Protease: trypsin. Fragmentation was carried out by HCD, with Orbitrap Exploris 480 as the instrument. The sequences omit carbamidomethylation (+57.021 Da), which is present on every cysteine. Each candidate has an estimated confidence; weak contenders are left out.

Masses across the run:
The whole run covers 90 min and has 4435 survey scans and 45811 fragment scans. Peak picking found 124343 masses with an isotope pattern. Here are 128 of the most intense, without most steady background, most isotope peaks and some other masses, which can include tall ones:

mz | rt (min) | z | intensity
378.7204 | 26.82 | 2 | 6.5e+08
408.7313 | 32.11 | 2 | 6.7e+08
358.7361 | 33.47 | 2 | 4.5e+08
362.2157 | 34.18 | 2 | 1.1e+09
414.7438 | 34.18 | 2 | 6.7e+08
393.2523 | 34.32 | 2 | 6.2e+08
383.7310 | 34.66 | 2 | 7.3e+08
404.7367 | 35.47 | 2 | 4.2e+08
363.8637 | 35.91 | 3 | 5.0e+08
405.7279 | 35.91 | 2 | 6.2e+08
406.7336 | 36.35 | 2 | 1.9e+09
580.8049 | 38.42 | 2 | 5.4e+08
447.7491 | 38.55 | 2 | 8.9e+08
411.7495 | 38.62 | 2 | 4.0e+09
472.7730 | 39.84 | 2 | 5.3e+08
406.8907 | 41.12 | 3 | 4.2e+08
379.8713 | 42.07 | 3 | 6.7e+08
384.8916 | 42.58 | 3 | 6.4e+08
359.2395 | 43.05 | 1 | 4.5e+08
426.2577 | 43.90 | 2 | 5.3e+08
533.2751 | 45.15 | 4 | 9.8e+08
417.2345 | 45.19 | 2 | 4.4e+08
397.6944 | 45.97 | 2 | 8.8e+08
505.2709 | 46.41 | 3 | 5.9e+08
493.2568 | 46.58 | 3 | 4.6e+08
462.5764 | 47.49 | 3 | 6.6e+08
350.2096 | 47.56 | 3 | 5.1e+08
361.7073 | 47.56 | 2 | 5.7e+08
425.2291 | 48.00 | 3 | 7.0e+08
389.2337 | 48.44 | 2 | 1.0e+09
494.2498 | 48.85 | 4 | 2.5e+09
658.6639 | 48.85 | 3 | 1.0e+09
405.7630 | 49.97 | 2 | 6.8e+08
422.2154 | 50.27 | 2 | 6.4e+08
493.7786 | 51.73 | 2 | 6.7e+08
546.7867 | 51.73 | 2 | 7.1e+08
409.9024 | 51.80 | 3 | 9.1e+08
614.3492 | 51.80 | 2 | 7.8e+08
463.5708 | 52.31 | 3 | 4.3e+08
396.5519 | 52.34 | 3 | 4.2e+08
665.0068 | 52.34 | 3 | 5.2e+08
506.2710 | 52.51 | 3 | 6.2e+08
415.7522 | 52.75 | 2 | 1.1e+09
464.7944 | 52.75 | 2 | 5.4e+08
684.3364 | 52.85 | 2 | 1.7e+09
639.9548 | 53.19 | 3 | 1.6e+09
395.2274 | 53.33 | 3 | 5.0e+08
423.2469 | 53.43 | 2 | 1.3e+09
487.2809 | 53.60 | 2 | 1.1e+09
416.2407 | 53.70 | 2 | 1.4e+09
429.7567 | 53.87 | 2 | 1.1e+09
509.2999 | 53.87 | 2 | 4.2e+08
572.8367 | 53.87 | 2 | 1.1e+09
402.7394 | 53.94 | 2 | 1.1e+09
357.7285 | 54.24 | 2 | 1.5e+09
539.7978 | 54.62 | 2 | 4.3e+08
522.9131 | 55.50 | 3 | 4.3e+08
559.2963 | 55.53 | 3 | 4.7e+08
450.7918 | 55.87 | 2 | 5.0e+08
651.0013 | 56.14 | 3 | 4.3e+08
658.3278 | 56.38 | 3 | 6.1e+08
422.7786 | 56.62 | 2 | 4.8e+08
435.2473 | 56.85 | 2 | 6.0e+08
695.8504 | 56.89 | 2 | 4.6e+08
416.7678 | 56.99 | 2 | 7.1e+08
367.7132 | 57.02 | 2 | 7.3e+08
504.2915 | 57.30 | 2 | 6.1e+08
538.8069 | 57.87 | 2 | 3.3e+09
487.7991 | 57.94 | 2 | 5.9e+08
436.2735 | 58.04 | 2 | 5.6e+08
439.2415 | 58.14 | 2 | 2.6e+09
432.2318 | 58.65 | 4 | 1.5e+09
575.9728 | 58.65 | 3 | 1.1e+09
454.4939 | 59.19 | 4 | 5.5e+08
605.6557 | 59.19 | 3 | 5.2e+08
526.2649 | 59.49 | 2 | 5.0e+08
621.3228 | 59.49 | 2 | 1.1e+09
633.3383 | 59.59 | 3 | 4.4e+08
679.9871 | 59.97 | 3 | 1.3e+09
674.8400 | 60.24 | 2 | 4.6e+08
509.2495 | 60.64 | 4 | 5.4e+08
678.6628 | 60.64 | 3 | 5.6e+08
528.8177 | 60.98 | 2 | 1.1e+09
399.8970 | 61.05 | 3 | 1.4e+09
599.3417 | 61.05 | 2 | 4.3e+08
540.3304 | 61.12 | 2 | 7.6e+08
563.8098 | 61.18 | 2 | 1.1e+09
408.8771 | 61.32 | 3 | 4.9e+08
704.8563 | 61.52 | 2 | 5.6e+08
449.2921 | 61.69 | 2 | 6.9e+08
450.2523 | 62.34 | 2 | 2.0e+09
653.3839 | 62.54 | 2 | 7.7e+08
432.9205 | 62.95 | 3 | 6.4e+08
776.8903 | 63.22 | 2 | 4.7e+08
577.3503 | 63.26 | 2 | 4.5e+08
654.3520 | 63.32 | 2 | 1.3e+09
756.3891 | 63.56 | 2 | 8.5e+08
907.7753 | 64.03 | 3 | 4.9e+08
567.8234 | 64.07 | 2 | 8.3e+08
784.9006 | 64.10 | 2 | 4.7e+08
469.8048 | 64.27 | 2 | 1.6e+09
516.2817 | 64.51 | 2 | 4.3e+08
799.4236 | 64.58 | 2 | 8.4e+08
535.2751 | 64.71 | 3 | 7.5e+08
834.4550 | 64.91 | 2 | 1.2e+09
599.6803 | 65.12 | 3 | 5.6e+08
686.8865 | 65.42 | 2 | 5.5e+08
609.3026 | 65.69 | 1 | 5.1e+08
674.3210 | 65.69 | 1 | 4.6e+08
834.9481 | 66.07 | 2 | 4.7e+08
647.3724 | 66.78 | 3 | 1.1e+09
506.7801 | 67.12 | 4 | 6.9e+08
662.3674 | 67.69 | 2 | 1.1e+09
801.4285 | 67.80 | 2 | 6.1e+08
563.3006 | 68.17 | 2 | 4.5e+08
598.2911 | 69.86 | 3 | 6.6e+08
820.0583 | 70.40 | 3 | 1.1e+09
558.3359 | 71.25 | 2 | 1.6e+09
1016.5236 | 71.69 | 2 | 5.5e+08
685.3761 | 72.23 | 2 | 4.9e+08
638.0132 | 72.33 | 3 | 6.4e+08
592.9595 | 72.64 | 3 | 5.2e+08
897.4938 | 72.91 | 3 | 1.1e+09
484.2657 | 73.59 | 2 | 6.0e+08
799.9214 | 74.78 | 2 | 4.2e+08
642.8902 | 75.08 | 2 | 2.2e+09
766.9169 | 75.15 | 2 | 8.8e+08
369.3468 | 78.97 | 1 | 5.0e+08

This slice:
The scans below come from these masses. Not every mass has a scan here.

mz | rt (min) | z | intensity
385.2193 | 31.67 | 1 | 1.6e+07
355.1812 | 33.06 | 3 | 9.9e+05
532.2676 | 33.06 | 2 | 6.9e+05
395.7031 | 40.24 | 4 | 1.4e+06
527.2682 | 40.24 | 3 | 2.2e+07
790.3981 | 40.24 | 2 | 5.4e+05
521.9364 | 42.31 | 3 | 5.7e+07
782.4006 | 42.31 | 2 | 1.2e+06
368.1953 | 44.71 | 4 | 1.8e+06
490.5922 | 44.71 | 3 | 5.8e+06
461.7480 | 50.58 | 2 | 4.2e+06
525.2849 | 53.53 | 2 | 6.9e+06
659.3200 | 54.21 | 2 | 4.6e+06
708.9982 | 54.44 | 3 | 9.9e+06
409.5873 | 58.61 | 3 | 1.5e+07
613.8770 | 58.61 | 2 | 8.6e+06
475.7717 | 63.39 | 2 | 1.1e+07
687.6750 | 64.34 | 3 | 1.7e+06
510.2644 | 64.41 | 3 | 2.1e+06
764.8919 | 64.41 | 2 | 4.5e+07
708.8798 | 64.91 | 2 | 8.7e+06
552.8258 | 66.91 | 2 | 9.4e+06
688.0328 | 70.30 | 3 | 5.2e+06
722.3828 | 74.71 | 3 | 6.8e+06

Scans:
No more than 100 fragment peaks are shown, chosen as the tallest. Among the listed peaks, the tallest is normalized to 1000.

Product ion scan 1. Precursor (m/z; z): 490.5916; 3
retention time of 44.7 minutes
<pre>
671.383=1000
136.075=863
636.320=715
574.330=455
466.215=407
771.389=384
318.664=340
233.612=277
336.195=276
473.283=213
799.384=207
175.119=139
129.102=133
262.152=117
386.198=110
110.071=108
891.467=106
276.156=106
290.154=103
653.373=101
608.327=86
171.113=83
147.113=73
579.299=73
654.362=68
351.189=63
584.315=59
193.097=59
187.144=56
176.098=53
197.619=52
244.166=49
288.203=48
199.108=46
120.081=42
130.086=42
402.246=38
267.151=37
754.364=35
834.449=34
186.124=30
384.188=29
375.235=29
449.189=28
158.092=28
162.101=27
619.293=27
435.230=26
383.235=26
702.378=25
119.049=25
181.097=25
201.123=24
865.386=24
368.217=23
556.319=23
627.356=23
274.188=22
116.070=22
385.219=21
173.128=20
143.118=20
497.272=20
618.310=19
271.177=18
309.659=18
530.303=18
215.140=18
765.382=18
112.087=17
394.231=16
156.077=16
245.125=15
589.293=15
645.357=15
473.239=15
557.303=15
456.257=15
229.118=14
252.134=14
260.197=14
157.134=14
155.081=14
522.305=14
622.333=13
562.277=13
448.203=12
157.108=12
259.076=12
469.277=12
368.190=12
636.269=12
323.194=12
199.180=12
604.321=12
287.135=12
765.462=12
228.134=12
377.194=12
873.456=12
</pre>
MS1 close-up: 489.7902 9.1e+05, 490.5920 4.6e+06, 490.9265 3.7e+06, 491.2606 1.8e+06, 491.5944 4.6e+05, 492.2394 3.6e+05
Top candidate: RGHDLGYPTANLR
ID confidence: firm
Next best: n/a
What each peak is: 110.071 [H immonium], 112.087 [R-NH3 immonium], 136.075 [Y immonium], 143.118 [internal-LG-CO], 157.108 [y1-H2O], 158.092 [y1-NH3], 171.113 [internal-LG], 175.119 [y1], 176.098 [b3++], 181.097 [internal-PT-H2O], 199.108 [internal-PT], 201.123 [internal-DL-CO], 228.134 [internal-NL], 229.118 [internal-DL], 233.612 [b4++], 271.177 [y2-NH3], 287.135 [internal-TAN], 288.203 [y2], 290.154 [b5++], 309.659 [b6-H2O++], 318.664 [b6++], 323.194 [a3], 336.195 [y6++], 351.189 [b3], 384.188 [internal-PTAN], 385.219 [y3-NH3], 402.246 [y3], 448.203 [b4-H2O], 449.189 [b4-NH3], 456.257 [y4-NH3], 466.215 [b4], 473.283 [y4], 497.272 [internal-PTANL], 556.319 [y5-H2O], 557.303 [y5-NH3], 562.277 [b5-NH3], 574.330 [y5], 579.299 [b5], 608.327 [a6], 618.310 [b6-H2O], 619.293 [b6-NH3], 636.320 [b6], 653.373 [y6-H2O], 654.362 [y6-NH3], 671.383 [y6], 771.389 [a7], 799.384 [b7], 834.449 [y7], 873.456 [y8-H2O], 891.467 [y8]

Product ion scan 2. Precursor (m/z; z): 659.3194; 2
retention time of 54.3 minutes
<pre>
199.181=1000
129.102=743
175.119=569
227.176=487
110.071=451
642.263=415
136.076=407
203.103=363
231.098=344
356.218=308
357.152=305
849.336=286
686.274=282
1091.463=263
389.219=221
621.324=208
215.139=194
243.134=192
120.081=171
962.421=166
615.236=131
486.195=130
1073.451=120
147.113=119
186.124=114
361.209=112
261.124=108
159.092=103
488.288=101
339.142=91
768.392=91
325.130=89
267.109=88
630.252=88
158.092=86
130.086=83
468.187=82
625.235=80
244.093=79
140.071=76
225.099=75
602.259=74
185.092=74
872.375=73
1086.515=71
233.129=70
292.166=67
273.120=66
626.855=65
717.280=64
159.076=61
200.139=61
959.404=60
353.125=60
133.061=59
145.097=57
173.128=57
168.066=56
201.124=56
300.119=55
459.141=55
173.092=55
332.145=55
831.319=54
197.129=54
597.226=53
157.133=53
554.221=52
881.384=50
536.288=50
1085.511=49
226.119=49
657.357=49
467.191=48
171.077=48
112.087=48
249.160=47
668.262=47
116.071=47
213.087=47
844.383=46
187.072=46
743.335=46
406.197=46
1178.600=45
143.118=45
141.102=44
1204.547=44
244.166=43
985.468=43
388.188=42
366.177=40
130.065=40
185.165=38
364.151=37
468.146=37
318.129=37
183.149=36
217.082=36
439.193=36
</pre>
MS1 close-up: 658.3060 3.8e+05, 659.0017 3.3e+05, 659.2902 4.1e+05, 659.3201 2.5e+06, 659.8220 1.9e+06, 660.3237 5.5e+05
Top candidate: IIELYAEEHSN
ID confidence: firm
Next best: n/a
What each peak is: 110.071 [H immonium], 133.061 [y1], 136.076 [Y immonium], 199.181 [a2], 227.176 [b2], 339.142 [y3-H2O], 356.218 [b3], 357.152 [y3], 364.151 [internal-YAE], 388.188 [internal-ELY-H2O], 406.197 [internal-ELY], 467.191 [internal-AEEH], 468.187 [y4-H2O], 486.195 [y4], 597.226 [y5-H2O], 615.236 [y5], 668.262 [y6-H2O], 686.274 [y6], 831.319 [y7-H2O], 849.336 [y7], 962.421 [y8], 1073.451 [y9-H2O], 1091.463 [y9], 1204.547 [y10]

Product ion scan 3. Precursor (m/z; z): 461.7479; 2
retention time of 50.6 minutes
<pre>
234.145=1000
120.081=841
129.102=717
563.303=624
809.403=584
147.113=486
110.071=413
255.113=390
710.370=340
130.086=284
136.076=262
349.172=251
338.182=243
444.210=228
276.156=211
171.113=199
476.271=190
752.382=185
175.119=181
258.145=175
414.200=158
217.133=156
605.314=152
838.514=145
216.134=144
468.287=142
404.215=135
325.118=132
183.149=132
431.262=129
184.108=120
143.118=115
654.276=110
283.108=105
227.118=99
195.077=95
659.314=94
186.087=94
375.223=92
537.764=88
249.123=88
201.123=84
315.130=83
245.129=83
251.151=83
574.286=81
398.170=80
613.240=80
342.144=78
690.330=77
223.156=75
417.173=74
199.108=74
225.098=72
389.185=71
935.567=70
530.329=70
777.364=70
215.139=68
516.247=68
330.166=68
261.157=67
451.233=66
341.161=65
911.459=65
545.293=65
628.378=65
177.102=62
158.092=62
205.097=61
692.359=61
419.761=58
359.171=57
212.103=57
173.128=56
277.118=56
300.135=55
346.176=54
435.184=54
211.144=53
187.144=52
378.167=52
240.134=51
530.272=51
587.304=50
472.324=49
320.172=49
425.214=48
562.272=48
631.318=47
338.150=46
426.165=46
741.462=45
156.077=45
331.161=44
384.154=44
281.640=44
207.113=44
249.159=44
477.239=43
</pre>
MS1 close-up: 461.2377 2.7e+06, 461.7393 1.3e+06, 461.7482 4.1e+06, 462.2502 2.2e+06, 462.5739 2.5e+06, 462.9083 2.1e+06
Top candidate: LGFETVEK
ID confidence: firm
Next best: n/a
What each peak is: 120.081 [F immonium], 129.102 [y1-H2O], 130.086 [y1-NH3], 143.118 [a2], 147.113 [y1], 171.113 [b2], 258.145 [y2-H2O], 276.156 [y2], 330.166 [internal-ETV], 375.223 [y3], 378.167 [internal-FET], 435.184 [internal-GFET], 476.271 [y4], 587.304 [y5-H2O], 605.314 [y5], 752.382 [y6], 809.403 [y7]
Looks chimeric with: TPLYDEHVGLGGK, charge 3, m/z 462.57; its peaks: 199.108 [b2], 261.157 [y3], 431.262 [y5], 530.329 [y6], 911.459 [y9]

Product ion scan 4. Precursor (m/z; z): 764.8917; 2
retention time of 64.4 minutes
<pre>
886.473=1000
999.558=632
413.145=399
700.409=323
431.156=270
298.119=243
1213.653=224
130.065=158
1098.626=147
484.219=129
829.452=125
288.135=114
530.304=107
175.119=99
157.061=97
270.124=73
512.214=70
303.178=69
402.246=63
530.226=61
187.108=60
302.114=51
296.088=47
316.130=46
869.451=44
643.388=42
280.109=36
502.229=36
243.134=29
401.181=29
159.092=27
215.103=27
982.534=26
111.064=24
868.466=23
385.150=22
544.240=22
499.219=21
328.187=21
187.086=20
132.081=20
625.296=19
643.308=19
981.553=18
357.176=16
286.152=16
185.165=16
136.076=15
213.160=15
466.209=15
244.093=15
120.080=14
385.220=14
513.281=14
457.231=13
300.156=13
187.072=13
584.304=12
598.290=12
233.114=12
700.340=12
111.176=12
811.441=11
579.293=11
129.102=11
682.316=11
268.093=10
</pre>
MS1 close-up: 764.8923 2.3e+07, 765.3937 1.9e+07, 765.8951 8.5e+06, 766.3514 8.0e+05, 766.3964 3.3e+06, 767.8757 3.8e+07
Top candidate: EWDVLGEGIQVQR
ID confidence: firm
Next best: n/a
What each peak is: 159.092 [W immonium], 175.119 [y1], 185.165 [internal-VL-CO], 187.072 [internal-GE], 187.108 [internal-DV-CO], 213.160 [internal-VL], 215.103 [internal-DV], 244.093 [internal-GEG], 286.152 [y2-NH3], 288.135 [a2], 298.119 [b2-H2O], 300.156 [internal-LGE], 302.114 [internal-WD], 303.178 [y2], 316.130 [b2], 328.187 [internal-DVL], 357.176 [internal-LGEG], 385.220 [y3-NH3], 401.181 [internal-WDV], 402.246 [y3], 413.145 [b3-H2O], 431.156 [b3], 502.229 [a4], 512.214 [b4-H2O], 513.281 [y4-NH3], 530.226 [b4], 530.304 [y4], 625.296 [b5-H2O], 643.308 [b5], 643.388 [y5], 682.316 [b6-H2O], 700.409 [y6], 811.441 [y7-H2O], 829.452 [y7], 868.466 [y8-H2O], 869.451 [y8-NH3], 886.473 [y8], 981.553 [y9-H2O], 982.534 [y9-NH3], 999.558 [y9], 1098.626 [y10], 1213.653 [y11]

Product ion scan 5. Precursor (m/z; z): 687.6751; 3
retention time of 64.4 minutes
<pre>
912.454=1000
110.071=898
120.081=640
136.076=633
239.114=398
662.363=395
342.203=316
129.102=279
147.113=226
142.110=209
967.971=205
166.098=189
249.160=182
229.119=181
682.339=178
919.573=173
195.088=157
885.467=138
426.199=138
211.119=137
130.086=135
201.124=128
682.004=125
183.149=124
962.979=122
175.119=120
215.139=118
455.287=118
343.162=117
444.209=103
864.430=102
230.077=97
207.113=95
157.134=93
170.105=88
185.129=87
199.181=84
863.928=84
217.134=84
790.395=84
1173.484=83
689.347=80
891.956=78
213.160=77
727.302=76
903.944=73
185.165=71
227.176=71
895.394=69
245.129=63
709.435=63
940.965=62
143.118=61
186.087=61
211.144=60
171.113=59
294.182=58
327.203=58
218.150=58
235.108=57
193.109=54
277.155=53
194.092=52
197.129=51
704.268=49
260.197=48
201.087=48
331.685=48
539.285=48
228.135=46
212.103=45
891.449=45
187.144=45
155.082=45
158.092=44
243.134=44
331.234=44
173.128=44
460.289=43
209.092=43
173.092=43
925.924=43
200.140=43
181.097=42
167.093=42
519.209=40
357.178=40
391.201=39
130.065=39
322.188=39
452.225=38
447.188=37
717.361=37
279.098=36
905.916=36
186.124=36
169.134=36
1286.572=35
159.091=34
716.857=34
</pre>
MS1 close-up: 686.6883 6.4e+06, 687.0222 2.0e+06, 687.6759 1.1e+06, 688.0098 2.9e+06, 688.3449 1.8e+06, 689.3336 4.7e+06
Top candidate: AHPYEEPAYDLIPLYNR
ID confidence: good
Next best: n/a
What each peak is: 110.071 [H immonium], 136.076 [Y immonium], 158.092 [y1-NH3], 175.119 [y1], 331.685 [y5++], 342.203 [internal-DLI], 447.188 [internal-PAYD], 452.225 [y3], 519.209 [internal-PYEE], 662.363 [y5], 682.004 [parent-NH3+++], 682.339 [parent-NH3+++ isotope], 727.302 [b6], 895.394 [b8], 1173.484 [b10], 1286.572 [b11]

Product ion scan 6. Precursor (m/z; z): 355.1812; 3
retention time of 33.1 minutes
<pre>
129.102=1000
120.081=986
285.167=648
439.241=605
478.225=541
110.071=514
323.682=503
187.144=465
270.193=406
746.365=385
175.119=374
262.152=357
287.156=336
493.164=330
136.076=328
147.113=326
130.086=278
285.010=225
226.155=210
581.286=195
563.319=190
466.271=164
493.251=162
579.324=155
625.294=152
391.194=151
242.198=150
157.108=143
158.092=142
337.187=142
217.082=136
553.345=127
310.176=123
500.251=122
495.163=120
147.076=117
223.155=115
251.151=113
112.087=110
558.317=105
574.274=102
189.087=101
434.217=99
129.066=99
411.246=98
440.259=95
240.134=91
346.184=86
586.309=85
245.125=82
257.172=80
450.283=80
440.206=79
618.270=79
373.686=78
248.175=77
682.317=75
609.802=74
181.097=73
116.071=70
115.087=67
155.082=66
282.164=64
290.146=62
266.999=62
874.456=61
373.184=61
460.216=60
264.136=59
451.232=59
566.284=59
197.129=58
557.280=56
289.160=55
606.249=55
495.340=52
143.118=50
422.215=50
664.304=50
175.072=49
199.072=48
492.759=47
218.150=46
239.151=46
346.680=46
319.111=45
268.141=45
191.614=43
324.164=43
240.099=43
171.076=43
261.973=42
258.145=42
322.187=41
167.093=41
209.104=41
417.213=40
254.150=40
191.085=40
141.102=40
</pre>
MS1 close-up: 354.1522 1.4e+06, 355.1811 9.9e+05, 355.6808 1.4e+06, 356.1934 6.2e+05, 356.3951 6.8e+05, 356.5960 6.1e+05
Top candidate: RQPGFSESR
ID confidence: firm
Next best: n/a
What each peak is: 112.087 [R-NH3 immonium], 120.081 [F immonium], 157.108 [y1-H2O], 158.092 [y1-NH3], 175.119 [y1], 191.614 [b3++], 245.125 [y2-NH3], 257.172 [a2], 262.152 [y2], 268.141 [b2-NH3], 285.167 [b2], 373.184 [y3-H2O], 391.194 [y3], 411.246 [a4], 422.215 [b4-NH3], 439.241 [b4], 460.216 [y4-H2O], 478.225 [y4], 558.317 [a5], 586.309 [b5], 625.294 [y5], 664.304 [y6-H2O], 682.317 [y6]

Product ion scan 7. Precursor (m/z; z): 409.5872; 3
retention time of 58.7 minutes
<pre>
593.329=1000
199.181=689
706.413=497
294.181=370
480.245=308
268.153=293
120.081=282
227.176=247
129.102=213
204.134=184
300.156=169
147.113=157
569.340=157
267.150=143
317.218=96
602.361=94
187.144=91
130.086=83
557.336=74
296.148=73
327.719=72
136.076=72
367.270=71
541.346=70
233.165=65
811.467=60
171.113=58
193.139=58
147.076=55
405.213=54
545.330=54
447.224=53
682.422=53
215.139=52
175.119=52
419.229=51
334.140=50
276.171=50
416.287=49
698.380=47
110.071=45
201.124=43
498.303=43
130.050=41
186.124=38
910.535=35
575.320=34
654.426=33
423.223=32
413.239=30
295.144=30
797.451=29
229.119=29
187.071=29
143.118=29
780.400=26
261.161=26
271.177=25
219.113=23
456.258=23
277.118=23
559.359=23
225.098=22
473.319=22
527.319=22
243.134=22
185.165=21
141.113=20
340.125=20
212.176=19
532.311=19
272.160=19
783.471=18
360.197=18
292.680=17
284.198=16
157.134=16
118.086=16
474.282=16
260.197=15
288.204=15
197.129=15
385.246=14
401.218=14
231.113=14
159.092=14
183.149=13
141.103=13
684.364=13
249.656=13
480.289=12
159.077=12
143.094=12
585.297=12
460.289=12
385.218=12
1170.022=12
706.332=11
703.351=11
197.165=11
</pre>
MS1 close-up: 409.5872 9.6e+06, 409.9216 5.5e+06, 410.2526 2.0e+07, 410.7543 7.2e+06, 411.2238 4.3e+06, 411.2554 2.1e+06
Top candidate: ILRDALEVLGK
ID confidence: firm
Next best: n/a
What each peak is: 129.102 [y1-H2O], 130.086 [y1-NH3], 147.113 [y1], 186.124 [y2-H2O], 199.181 [a2], 204.134 [y2], 227.176 [b2], 249.656 [b4++], 276.171 [b5-H2O++], 300.156 [internal-DAL], 317.218 [y3], 385.218 [internal-LRD], 413.239 [internal-ALEV], 416.287 [y4], 456.258 [internal-LRDA], 480.289 [b4-H2O], 498.303 [b4], 527.319 [y5-H2O], 532.311 [b10-NH3++], 541.346 [a5], 545.330 [y5], 557.336 [y10++], 569.340 [b5], 654.426 [a6], 682.422 [b6], 783.471 [a7], 811.467 [b7], 910.535 [b8]

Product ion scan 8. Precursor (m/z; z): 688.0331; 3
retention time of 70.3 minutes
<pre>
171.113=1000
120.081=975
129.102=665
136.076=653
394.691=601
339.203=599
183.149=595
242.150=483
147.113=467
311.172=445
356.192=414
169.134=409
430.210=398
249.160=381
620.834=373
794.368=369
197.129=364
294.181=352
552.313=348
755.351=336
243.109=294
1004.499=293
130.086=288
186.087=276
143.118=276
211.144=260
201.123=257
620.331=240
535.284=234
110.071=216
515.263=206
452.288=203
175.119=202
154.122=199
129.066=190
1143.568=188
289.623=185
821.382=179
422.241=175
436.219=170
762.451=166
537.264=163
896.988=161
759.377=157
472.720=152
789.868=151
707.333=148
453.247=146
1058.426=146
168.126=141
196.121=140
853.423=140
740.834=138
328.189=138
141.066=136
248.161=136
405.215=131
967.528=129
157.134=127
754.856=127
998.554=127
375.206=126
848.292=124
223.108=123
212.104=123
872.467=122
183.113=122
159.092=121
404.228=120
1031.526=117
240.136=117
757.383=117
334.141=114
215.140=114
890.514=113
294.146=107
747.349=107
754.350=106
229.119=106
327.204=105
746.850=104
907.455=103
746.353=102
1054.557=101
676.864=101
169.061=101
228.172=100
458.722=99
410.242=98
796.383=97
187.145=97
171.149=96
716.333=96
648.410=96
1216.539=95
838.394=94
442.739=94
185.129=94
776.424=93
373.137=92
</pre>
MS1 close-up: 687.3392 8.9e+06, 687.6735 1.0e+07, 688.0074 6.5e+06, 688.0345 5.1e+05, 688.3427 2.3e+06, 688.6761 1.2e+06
Top candidate: unassigned

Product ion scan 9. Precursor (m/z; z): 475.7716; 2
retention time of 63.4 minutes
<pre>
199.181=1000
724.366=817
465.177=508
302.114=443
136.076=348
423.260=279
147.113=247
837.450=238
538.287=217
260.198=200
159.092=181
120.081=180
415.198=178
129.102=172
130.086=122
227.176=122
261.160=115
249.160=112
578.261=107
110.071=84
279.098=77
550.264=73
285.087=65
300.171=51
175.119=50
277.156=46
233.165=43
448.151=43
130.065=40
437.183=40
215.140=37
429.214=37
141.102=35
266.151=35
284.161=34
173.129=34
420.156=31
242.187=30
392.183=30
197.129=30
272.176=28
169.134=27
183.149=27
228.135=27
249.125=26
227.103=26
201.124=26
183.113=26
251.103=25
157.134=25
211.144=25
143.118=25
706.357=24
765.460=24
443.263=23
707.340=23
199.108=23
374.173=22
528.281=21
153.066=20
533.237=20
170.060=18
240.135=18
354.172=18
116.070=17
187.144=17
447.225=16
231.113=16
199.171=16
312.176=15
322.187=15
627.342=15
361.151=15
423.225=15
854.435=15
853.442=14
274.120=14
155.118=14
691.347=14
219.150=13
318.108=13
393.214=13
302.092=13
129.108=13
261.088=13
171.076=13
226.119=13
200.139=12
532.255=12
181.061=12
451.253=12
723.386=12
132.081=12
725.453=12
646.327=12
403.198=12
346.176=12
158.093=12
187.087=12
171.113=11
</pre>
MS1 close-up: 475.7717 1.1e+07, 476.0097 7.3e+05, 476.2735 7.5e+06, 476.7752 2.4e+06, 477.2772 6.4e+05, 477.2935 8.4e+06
Top candidate: IIWDYIK
ID confidence: firm
Next best: n/a
What each peak is: 129.102 [y1-H2O], 130.086 [y1-NH3], 136.076 [Y immonium], 147.113 [y1], 159.092 [W immonium], 199.181 [a2], 227.176 [b2], 242.187 [y2-H2O], 249.160 [internal-YI-CO], 251.103 [internal-DY-CO], 260.198 [y2], 272.176 [internal-IW-CO], 274.120 [internal-WD-CO], 277.156 [internal-YI], 279.098 [internal-DY], 300.171 [internal-IW], 302.114 [internal-WD], 354.172 [y5-NH3++], 392.183 [internal-DYI], 415.198 [internal-IWD], 423.260 [y3], 465.177 [internal-WDY], 528.281 [b4], 538.287 [y4], 578.261 [internal-IWDY], 691.347 [b5], 706.357 [y5-H2O], 707.340 [y5-NH3], 724.366 [y5], 837.450 [y6]

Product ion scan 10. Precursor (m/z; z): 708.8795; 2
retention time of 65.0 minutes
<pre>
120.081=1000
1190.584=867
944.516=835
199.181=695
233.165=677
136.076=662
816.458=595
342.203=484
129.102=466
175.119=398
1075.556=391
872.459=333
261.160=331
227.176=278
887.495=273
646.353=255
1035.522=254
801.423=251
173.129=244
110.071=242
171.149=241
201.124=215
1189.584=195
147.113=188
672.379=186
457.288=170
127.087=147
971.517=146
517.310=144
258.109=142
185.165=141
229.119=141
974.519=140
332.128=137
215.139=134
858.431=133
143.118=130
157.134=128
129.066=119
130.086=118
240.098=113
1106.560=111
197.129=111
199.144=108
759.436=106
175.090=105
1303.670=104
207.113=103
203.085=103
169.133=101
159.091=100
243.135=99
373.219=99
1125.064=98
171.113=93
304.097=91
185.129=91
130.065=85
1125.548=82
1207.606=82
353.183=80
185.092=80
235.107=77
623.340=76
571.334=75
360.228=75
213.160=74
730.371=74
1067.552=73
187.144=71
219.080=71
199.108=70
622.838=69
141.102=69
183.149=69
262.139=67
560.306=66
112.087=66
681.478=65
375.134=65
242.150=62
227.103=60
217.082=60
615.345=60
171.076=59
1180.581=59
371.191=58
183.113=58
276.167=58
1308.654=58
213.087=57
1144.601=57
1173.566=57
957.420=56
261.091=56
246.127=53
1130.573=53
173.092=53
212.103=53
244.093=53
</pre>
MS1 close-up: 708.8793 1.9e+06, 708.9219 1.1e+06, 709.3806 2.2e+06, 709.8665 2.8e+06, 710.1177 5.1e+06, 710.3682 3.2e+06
Top candidate: ILDMGAGIEQLTR
ID confidence: firm
Next best: n/a
What each peak is: 112.087 [R-NH3 immonium], 175.119 [y1], 199.181 [a2], 227.176 [b2], 242.150 [internal-AGI], 276.167 [y2], 304.097 [internal-DMG], 342.203 [b3], 353.183 [internal-IEQ-H2O], 371.191 [internal-IEQ], 375.134 [internal-DMGA], 517.310 [y4], 646.353 [y5], 759.436 [y6], 816.458 [y7], 887.495 [y8], 944.516 [y9], 1075.556 [y10], 1173.566 [y11-NH3], 1190.584 [y11], 1303.670 [y12]

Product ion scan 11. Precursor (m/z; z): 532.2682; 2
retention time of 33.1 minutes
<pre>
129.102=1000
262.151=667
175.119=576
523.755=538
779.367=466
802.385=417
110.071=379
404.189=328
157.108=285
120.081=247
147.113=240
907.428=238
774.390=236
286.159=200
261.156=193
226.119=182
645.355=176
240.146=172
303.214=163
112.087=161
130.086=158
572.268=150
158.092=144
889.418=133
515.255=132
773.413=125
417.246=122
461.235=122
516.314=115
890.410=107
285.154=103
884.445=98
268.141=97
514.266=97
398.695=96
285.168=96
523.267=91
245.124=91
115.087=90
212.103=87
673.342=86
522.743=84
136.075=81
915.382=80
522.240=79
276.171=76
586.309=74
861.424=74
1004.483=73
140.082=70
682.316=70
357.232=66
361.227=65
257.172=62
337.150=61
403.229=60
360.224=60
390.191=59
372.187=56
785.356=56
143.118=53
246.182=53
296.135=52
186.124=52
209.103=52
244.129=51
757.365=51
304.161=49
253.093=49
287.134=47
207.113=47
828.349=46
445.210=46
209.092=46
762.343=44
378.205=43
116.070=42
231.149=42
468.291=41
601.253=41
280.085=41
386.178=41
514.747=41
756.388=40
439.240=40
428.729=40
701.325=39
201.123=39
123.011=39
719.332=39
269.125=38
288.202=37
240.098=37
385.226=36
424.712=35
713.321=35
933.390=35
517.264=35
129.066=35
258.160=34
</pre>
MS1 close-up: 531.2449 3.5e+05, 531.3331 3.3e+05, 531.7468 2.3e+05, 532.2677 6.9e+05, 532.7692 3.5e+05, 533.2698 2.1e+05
Same neutral mass as scan 6, at another charge and at about the same time. Shared peaks include scan 6's b2, b4, b5, y1, y2 and y6.
Top candidate: RQPGFSESR
ID confidence: firm
Next best: n/a
What each peak is: 112.087 [R-NH3 immonium], 120.081 [F immonium], 157.108 [y1-H2O], 158.092 [y1-NH3], 175.119 [y1], 245.124 [y2-NH3], 257.172 [a2], 262.151 [y2], 268.141 [b2-NH3], 285.168 [b2], 390.191 [y7++], 439.240 [b4], 445.210 [b8++], 523.267 [parent-H2O++], 523.755 [parent-NH3++], 586.309 [b5], 673.342 [b6], 682.316 [y6], 762.343 [y7-NH3], 774.390 [a7], 779.367 [y7], 785.356 [b7-NH3], 802.385 [b7], 861.424 [a8], 889.418 [b8], 890.410 [y8-NH3], 907.428 [y8]

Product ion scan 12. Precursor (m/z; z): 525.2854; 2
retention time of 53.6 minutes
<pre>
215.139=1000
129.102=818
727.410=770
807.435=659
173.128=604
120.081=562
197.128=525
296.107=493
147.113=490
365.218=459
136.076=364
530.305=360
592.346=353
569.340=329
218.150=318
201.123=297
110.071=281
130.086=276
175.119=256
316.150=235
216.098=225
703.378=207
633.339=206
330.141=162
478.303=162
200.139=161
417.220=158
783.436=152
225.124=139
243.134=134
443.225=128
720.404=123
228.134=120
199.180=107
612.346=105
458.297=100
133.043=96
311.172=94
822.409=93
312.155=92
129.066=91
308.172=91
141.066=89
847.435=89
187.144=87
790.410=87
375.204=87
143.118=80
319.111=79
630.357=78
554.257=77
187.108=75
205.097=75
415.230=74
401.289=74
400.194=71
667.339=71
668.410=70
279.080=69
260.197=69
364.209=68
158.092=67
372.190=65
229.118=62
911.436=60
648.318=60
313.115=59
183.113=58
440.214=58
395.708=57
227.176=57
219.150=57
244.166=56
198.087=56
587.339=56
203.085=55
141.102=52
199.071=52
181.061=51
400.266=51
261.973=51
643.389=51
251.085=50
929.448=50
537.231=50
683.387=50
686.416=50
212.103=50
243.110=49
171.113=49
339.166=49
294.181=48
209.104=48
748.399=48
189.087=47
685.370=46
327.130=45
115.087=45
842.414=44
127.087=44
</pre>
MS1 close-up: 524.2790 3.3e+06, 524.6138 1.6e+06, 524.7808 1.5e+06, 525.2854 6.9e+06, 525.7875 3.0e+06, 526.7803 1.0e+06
Top candidate: ELSQNIFAK
ID confidence: firm
Next best: n/a
What each peak is: 120.081 [F immonium], 129.102 [y1-H2O], 130.086 [y1-NH3], 147.113 [y1], 200.139 [y2-H2O], 201.123 [y2-NH3], 215.139 [a2], 218.150 [y2], 225.124 [b2-H2O], 243.134 [b2], 312.155 [b3-H2O], 330.141 [internal-SQN], 365.218 [y3], 375.204 [internal-NIF], 395.708 [y7-NH3++], 440.214 [b4-H2O], 443.225 [internal-LSQN], 478.303 [y4], 554.257 [b5-H2O], 592.346 [y5], 667.339 [b6-H2O], 703.378 [y6-NH3], 720.404 [y6], 790.410 [y7-NH3], 807.435 [y7]

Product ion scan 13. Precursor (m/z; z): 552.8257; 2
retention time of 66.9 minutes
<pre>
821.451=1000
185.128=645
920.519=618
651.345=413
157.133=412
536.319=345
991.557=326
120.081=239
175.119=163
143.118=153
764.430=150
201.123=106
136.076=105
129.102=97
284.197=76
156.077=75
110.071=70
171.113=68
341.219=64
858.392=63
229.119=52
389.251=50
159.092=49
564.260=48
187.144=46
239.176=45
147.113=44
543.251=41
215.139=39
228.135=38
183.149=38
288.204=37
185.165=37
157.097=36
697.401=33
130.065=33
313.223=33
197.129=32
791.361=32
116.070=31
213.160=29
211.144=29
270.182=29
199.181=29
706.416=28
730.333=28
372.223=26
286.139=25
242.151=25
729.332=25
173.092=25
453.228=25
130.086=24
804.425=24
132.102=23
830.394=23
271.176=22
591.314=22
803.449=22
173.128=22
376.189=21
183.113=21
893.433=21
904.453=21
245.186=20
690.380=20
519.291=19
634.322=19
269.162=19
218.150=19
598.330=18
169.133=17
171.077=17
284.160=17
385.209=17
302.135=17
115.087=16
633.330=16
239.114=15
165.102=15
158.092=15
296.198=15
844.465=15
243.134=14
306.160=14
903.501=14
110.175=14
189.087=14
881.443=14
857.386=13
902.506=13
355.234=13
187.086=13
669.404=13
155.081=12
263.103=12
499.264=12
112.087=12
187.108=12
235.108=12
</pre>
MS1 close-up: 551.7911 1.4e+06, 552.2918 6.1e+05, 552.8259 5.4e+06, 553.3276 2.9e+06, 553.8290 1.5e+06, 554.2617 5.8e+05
Top candidate: IAVGIDFTLR
ID confidence: firm
Next best: n/a
What each peak is: 112.087 [R-NH3 immonium], 120.081 [F immonium], 129.102 [internal-VG-CO], 143.118 [internal-AV-CO], 157.097 [internal-VG], 157.133 [a2], 158.092 [y1-NH3], 171.113 [internal-AV], 175.119 [y1], 185.128 [b2], 187.144 [internal-TL-CO], 197.129 [internal-TL-H2O], 201.123 [internal-ID-CO], 215.139 [internal-TL], 228.135 [internal-AVG], 229.119 [internal-ID], 235.108 [internal-DF-CO], 263.103 [internal-DF], 270.182 [internal-VGI], 271.176 [y2-NH3], 284.197 [b3], 286.139 [internal-GID], 288.204 [y2], 313.223 [a4], 341.219 [b4], 372.223 [y3-NH3], 376.189 [internal-IDF], 385.209 [internal-VGID], 389.251 [y3], 519.291 [y4-NH3], 536.319 [y4], 633.330 [y5-H2O], 634.322 [y5-NH3], 651.345 [y5], 764.430 [y6], 804.425 [y7-NH3], 821.451 [y7], 902.506 [y8-H2O], 903.501 [y8-NH3], 920.519 [y8], 991.557 [y9]

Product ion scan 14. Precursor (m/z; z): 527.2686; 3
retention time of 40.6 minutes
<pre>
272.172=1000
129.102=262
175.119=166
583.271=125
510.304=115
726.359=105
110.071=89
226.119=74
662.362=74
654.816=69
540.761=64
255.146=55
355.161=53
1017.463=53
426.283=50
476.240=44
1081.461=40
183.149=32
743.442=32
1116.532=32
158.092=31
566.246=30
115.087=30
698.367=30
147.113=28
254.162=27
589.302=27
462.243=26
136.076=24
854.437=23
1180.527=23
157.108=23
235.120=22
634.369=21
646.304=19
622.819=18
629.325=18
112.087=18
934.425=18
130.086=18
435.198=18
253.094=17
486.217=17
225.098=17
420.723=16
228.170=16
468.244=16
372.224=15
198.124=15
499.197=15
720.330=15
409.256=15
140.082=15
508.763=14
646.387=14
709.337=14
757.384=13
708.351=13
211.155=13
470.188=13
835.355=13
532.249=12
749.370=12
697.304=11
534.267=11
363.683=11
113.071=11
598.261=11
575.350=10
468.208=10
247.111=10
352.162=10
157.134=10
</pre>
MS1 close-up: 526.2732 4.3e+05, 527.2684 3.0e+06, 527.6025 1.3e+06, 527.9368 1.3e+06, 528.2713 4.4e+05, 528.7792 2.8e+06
Top candidate: KVM(ox)VDHPQEIDPR
ID confidence: firm
Next best: n/a
What each peak is: 110.071 [H immonium], 112.087 [R-NH3 immonium], 157.108 [y1-H2O], 158.092 [y1-NH3], 175.119 [y1], 198.124 [internal-PQ-CO], 225.098 [internal-DH-CO], 226.119 [internal-PQ], 228.170 [b2], 235.120 [internal-HP], 247.111 [internal-VM(ox)], 253.094 [internal-DH], 254.162 [y2-H2O], 255.146 [y2-NH3], 272.172 [y2], 352.162 [internal-VDH], 355.161 [internal-PQE], 363.683 [b6++], 468.244 [internal-PQEI], 476.240 [b8++], 486.217 [internal-QEID], 499.197 [internal-M(ox)VDH], 532.249 [b9-NH3++], 540.761 [b9++], 583.271 [internal-PQEID], 589.302 [b5], 629.325 [y5], 646.304 [b11-NH3++], 654.816 [b11++], 662.362 [b6-CH4SO], 698.367 [a6], 708.351 [b6-H2O], 709.337 [b6-NH3], 726.359 [b6], 757.384 [y6], 854.437 [y7]

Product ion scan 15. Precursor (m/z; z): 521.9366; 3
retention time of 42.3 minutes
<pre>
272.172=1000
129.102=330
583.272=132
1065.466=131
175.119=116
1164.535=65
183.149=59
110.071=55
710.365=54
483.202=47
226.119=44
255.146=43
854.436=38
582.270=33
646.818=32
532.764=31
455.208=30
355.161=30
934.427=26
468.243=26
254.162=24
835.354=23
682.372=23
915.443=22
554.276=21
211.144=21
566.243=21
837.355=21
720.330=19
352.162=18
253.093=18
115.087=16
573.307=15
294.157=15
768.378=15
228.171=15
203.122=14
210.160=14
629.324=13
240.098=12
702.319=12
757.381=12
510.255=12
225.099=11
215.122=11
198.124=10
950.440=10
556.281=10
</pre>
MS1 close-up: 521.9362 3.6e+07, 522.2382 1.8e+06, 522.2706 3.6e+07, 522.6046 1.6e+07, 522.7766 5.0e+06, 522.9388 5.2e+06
Compared with scan 14, this peptide measures about 16.00 Da lighter. Shared peaks include scan 14's b2, y1, y2, y5, y6 and y7. Moved by the same mass, divided by the ion's charge: that scan's b5 to 573.307, b6 to 710.365, b8++ to 468.243, b9++ to 532.764, b11++ to 646.818.
Top candidate: KVMVDHPQEIDPR
ID confidence: firm
Next best: n/a
What each peak is: 110.071 [H immonium], 175.119 [y1], 198.124 [internal-PQ-CO], 210.160 [b2-H2O], 211.144 [b2-NH3], 225.099 [internal-DH-CO], 226.119 [internal-PQ], 228.171 [b2], 253.093 [internal-DH], 254.162 [y2-H2O], 255.146 [y2-NH3], 272.172 [y2], 352.162 [internal-VDH], 355.161 [internal-PQE], 468.243 [b8++], 483.202 [internal-MVDH], 532.764 [b9++], 556.281 [b5-NH3], 573.307 [b5], 583.272 [internal-PQEID], 629.324 [y5], 646.818 [b11++], 682.372 [a6], 710.365 [b6], 757.381 [y6], 854.436 [y7]

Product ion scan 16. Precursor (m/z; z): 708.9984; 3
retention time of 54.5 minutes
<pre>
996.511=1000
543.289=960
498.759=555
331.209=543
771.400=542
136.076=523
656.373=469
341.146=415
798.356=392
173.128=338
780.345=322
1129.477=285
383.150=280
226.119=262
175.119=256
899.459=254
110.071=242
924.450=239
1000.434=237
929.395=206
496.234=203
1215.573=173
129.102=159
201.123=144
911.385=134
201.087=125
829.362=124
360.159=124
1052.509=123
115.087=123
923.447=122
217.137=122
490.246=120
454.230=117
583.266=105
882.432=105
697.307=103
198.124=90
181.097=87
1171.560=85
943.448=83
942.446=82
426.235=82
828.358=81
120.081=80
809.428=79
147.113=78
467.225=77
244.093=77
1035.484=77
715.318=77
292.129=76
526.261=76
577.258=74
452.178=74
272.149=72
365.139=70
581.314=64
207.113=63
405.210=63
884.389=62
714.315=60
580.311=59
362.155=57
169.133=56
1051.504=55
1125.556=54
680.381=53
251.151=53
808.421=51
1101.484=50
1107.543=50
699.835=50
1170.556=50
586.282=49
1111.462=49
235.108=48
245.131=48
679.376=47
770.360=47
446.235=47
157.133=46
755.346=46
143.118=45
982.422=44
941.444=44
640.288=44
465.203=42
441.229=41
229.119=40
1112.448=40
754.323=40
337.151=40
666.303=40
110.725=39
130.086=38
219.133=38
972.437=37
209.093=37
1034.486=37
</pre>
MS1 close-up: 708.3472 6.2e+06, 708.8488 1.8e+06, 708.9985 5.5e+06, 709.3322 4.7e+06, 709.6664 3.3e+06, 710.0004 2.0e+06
Top candidate: NMHLSGGTMAEPQDIPDGVR
ID confidence: firm
Next best: n/a
What each peak is: 110.071 [H immonium], 173.128 [internal-LS-CO], 175.119 [y1], 198.124 [internal-PQ-CO], 201.087 [internal-AE], 201.123 [internal-LS], 226.119 [internal-PQ], 229.119 [internal-DI], 244.093 [internal-QD], 251.151 [internal-HL], 272.149 [y5++], 331.209 [y3], 341.146 [internal-PQD], 365.139 [b3-H2O], 383.150 [b3], 441.229 [y8-H2O++], 446.235 [y4], 454.230 [internal-PQDI], 465.203 [b9++], 490.246 [y9-NH3++], 496.234 [b4], 498.759 [y9++], 526.261 [y5-NH3], 543.289 [y5], 583.266 [b5], 640.288 [b6], 656.373 [y6], 697.307 [b7], 770.360 [a8], 771.400 [y7], 780.345 [b8-H2O], 798.356 [b8], 882.432 [y8-NH3], 899.459 [y8], 911.385 [b9-H2O], 929.395 [b9], 972.437 [a10], 982.422 [b10-H2O], 996.511 [y9], 1000.434 [b10], 1101.484 [a11], 1107.543 [y10-H2O], 1111.462 [b11-H2O], 1112.448 [b11-NH3], 1125.556 [y10], 1129.477 [b11]

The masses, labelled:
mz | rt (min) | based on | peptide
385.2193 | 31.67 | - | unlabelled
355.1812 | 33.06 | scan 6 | RQPGFSESR
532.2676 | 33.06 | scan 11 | RQPGFSESR
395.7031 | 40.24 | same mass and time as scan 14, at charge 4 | KVM(ox)VDHPQEIDPR
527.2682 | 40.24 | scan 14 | KVM(ox)VDHPQEIDPR
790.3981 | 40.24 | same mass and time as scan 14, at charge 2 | KVM(ox)VDHPQEIDPR
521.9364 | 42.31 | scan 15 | KVMVDHPQEIDPR
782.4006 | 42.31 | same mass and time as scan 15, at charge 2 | KVMVDHPQEIDPR
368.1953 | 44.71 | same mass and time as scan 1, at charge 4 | RGHDLGYPTANLR
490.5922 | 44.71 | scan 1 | RGHDLGYPTANLR
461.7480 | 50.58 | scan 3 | LGFETVEK
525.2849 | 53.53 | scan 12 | ELSQNIFAK
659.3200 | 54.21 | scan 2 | IIELYAEEHSN
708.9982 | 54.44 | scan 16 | NMHLSGGTMAEPQDIPDGVR
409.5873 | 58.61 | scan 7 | ILRDALEVLGK
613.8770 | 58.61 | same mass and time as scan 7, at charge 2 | ILRDALEVLGK
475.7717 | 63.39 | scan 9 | IIWDYIK
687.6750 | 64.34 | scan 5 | AHPYEEPAYDLIPLYNR
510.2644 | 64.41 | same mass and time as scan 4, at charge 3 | EWDVLGEGIQVQR
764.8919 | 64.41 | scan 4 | EWDVLGEGIQVQR
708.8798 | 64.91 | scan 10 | ILDMGAGIEQLTR
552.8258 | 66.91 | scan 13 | IAVGIDFTLR
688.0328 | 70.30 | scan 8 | unlabelled
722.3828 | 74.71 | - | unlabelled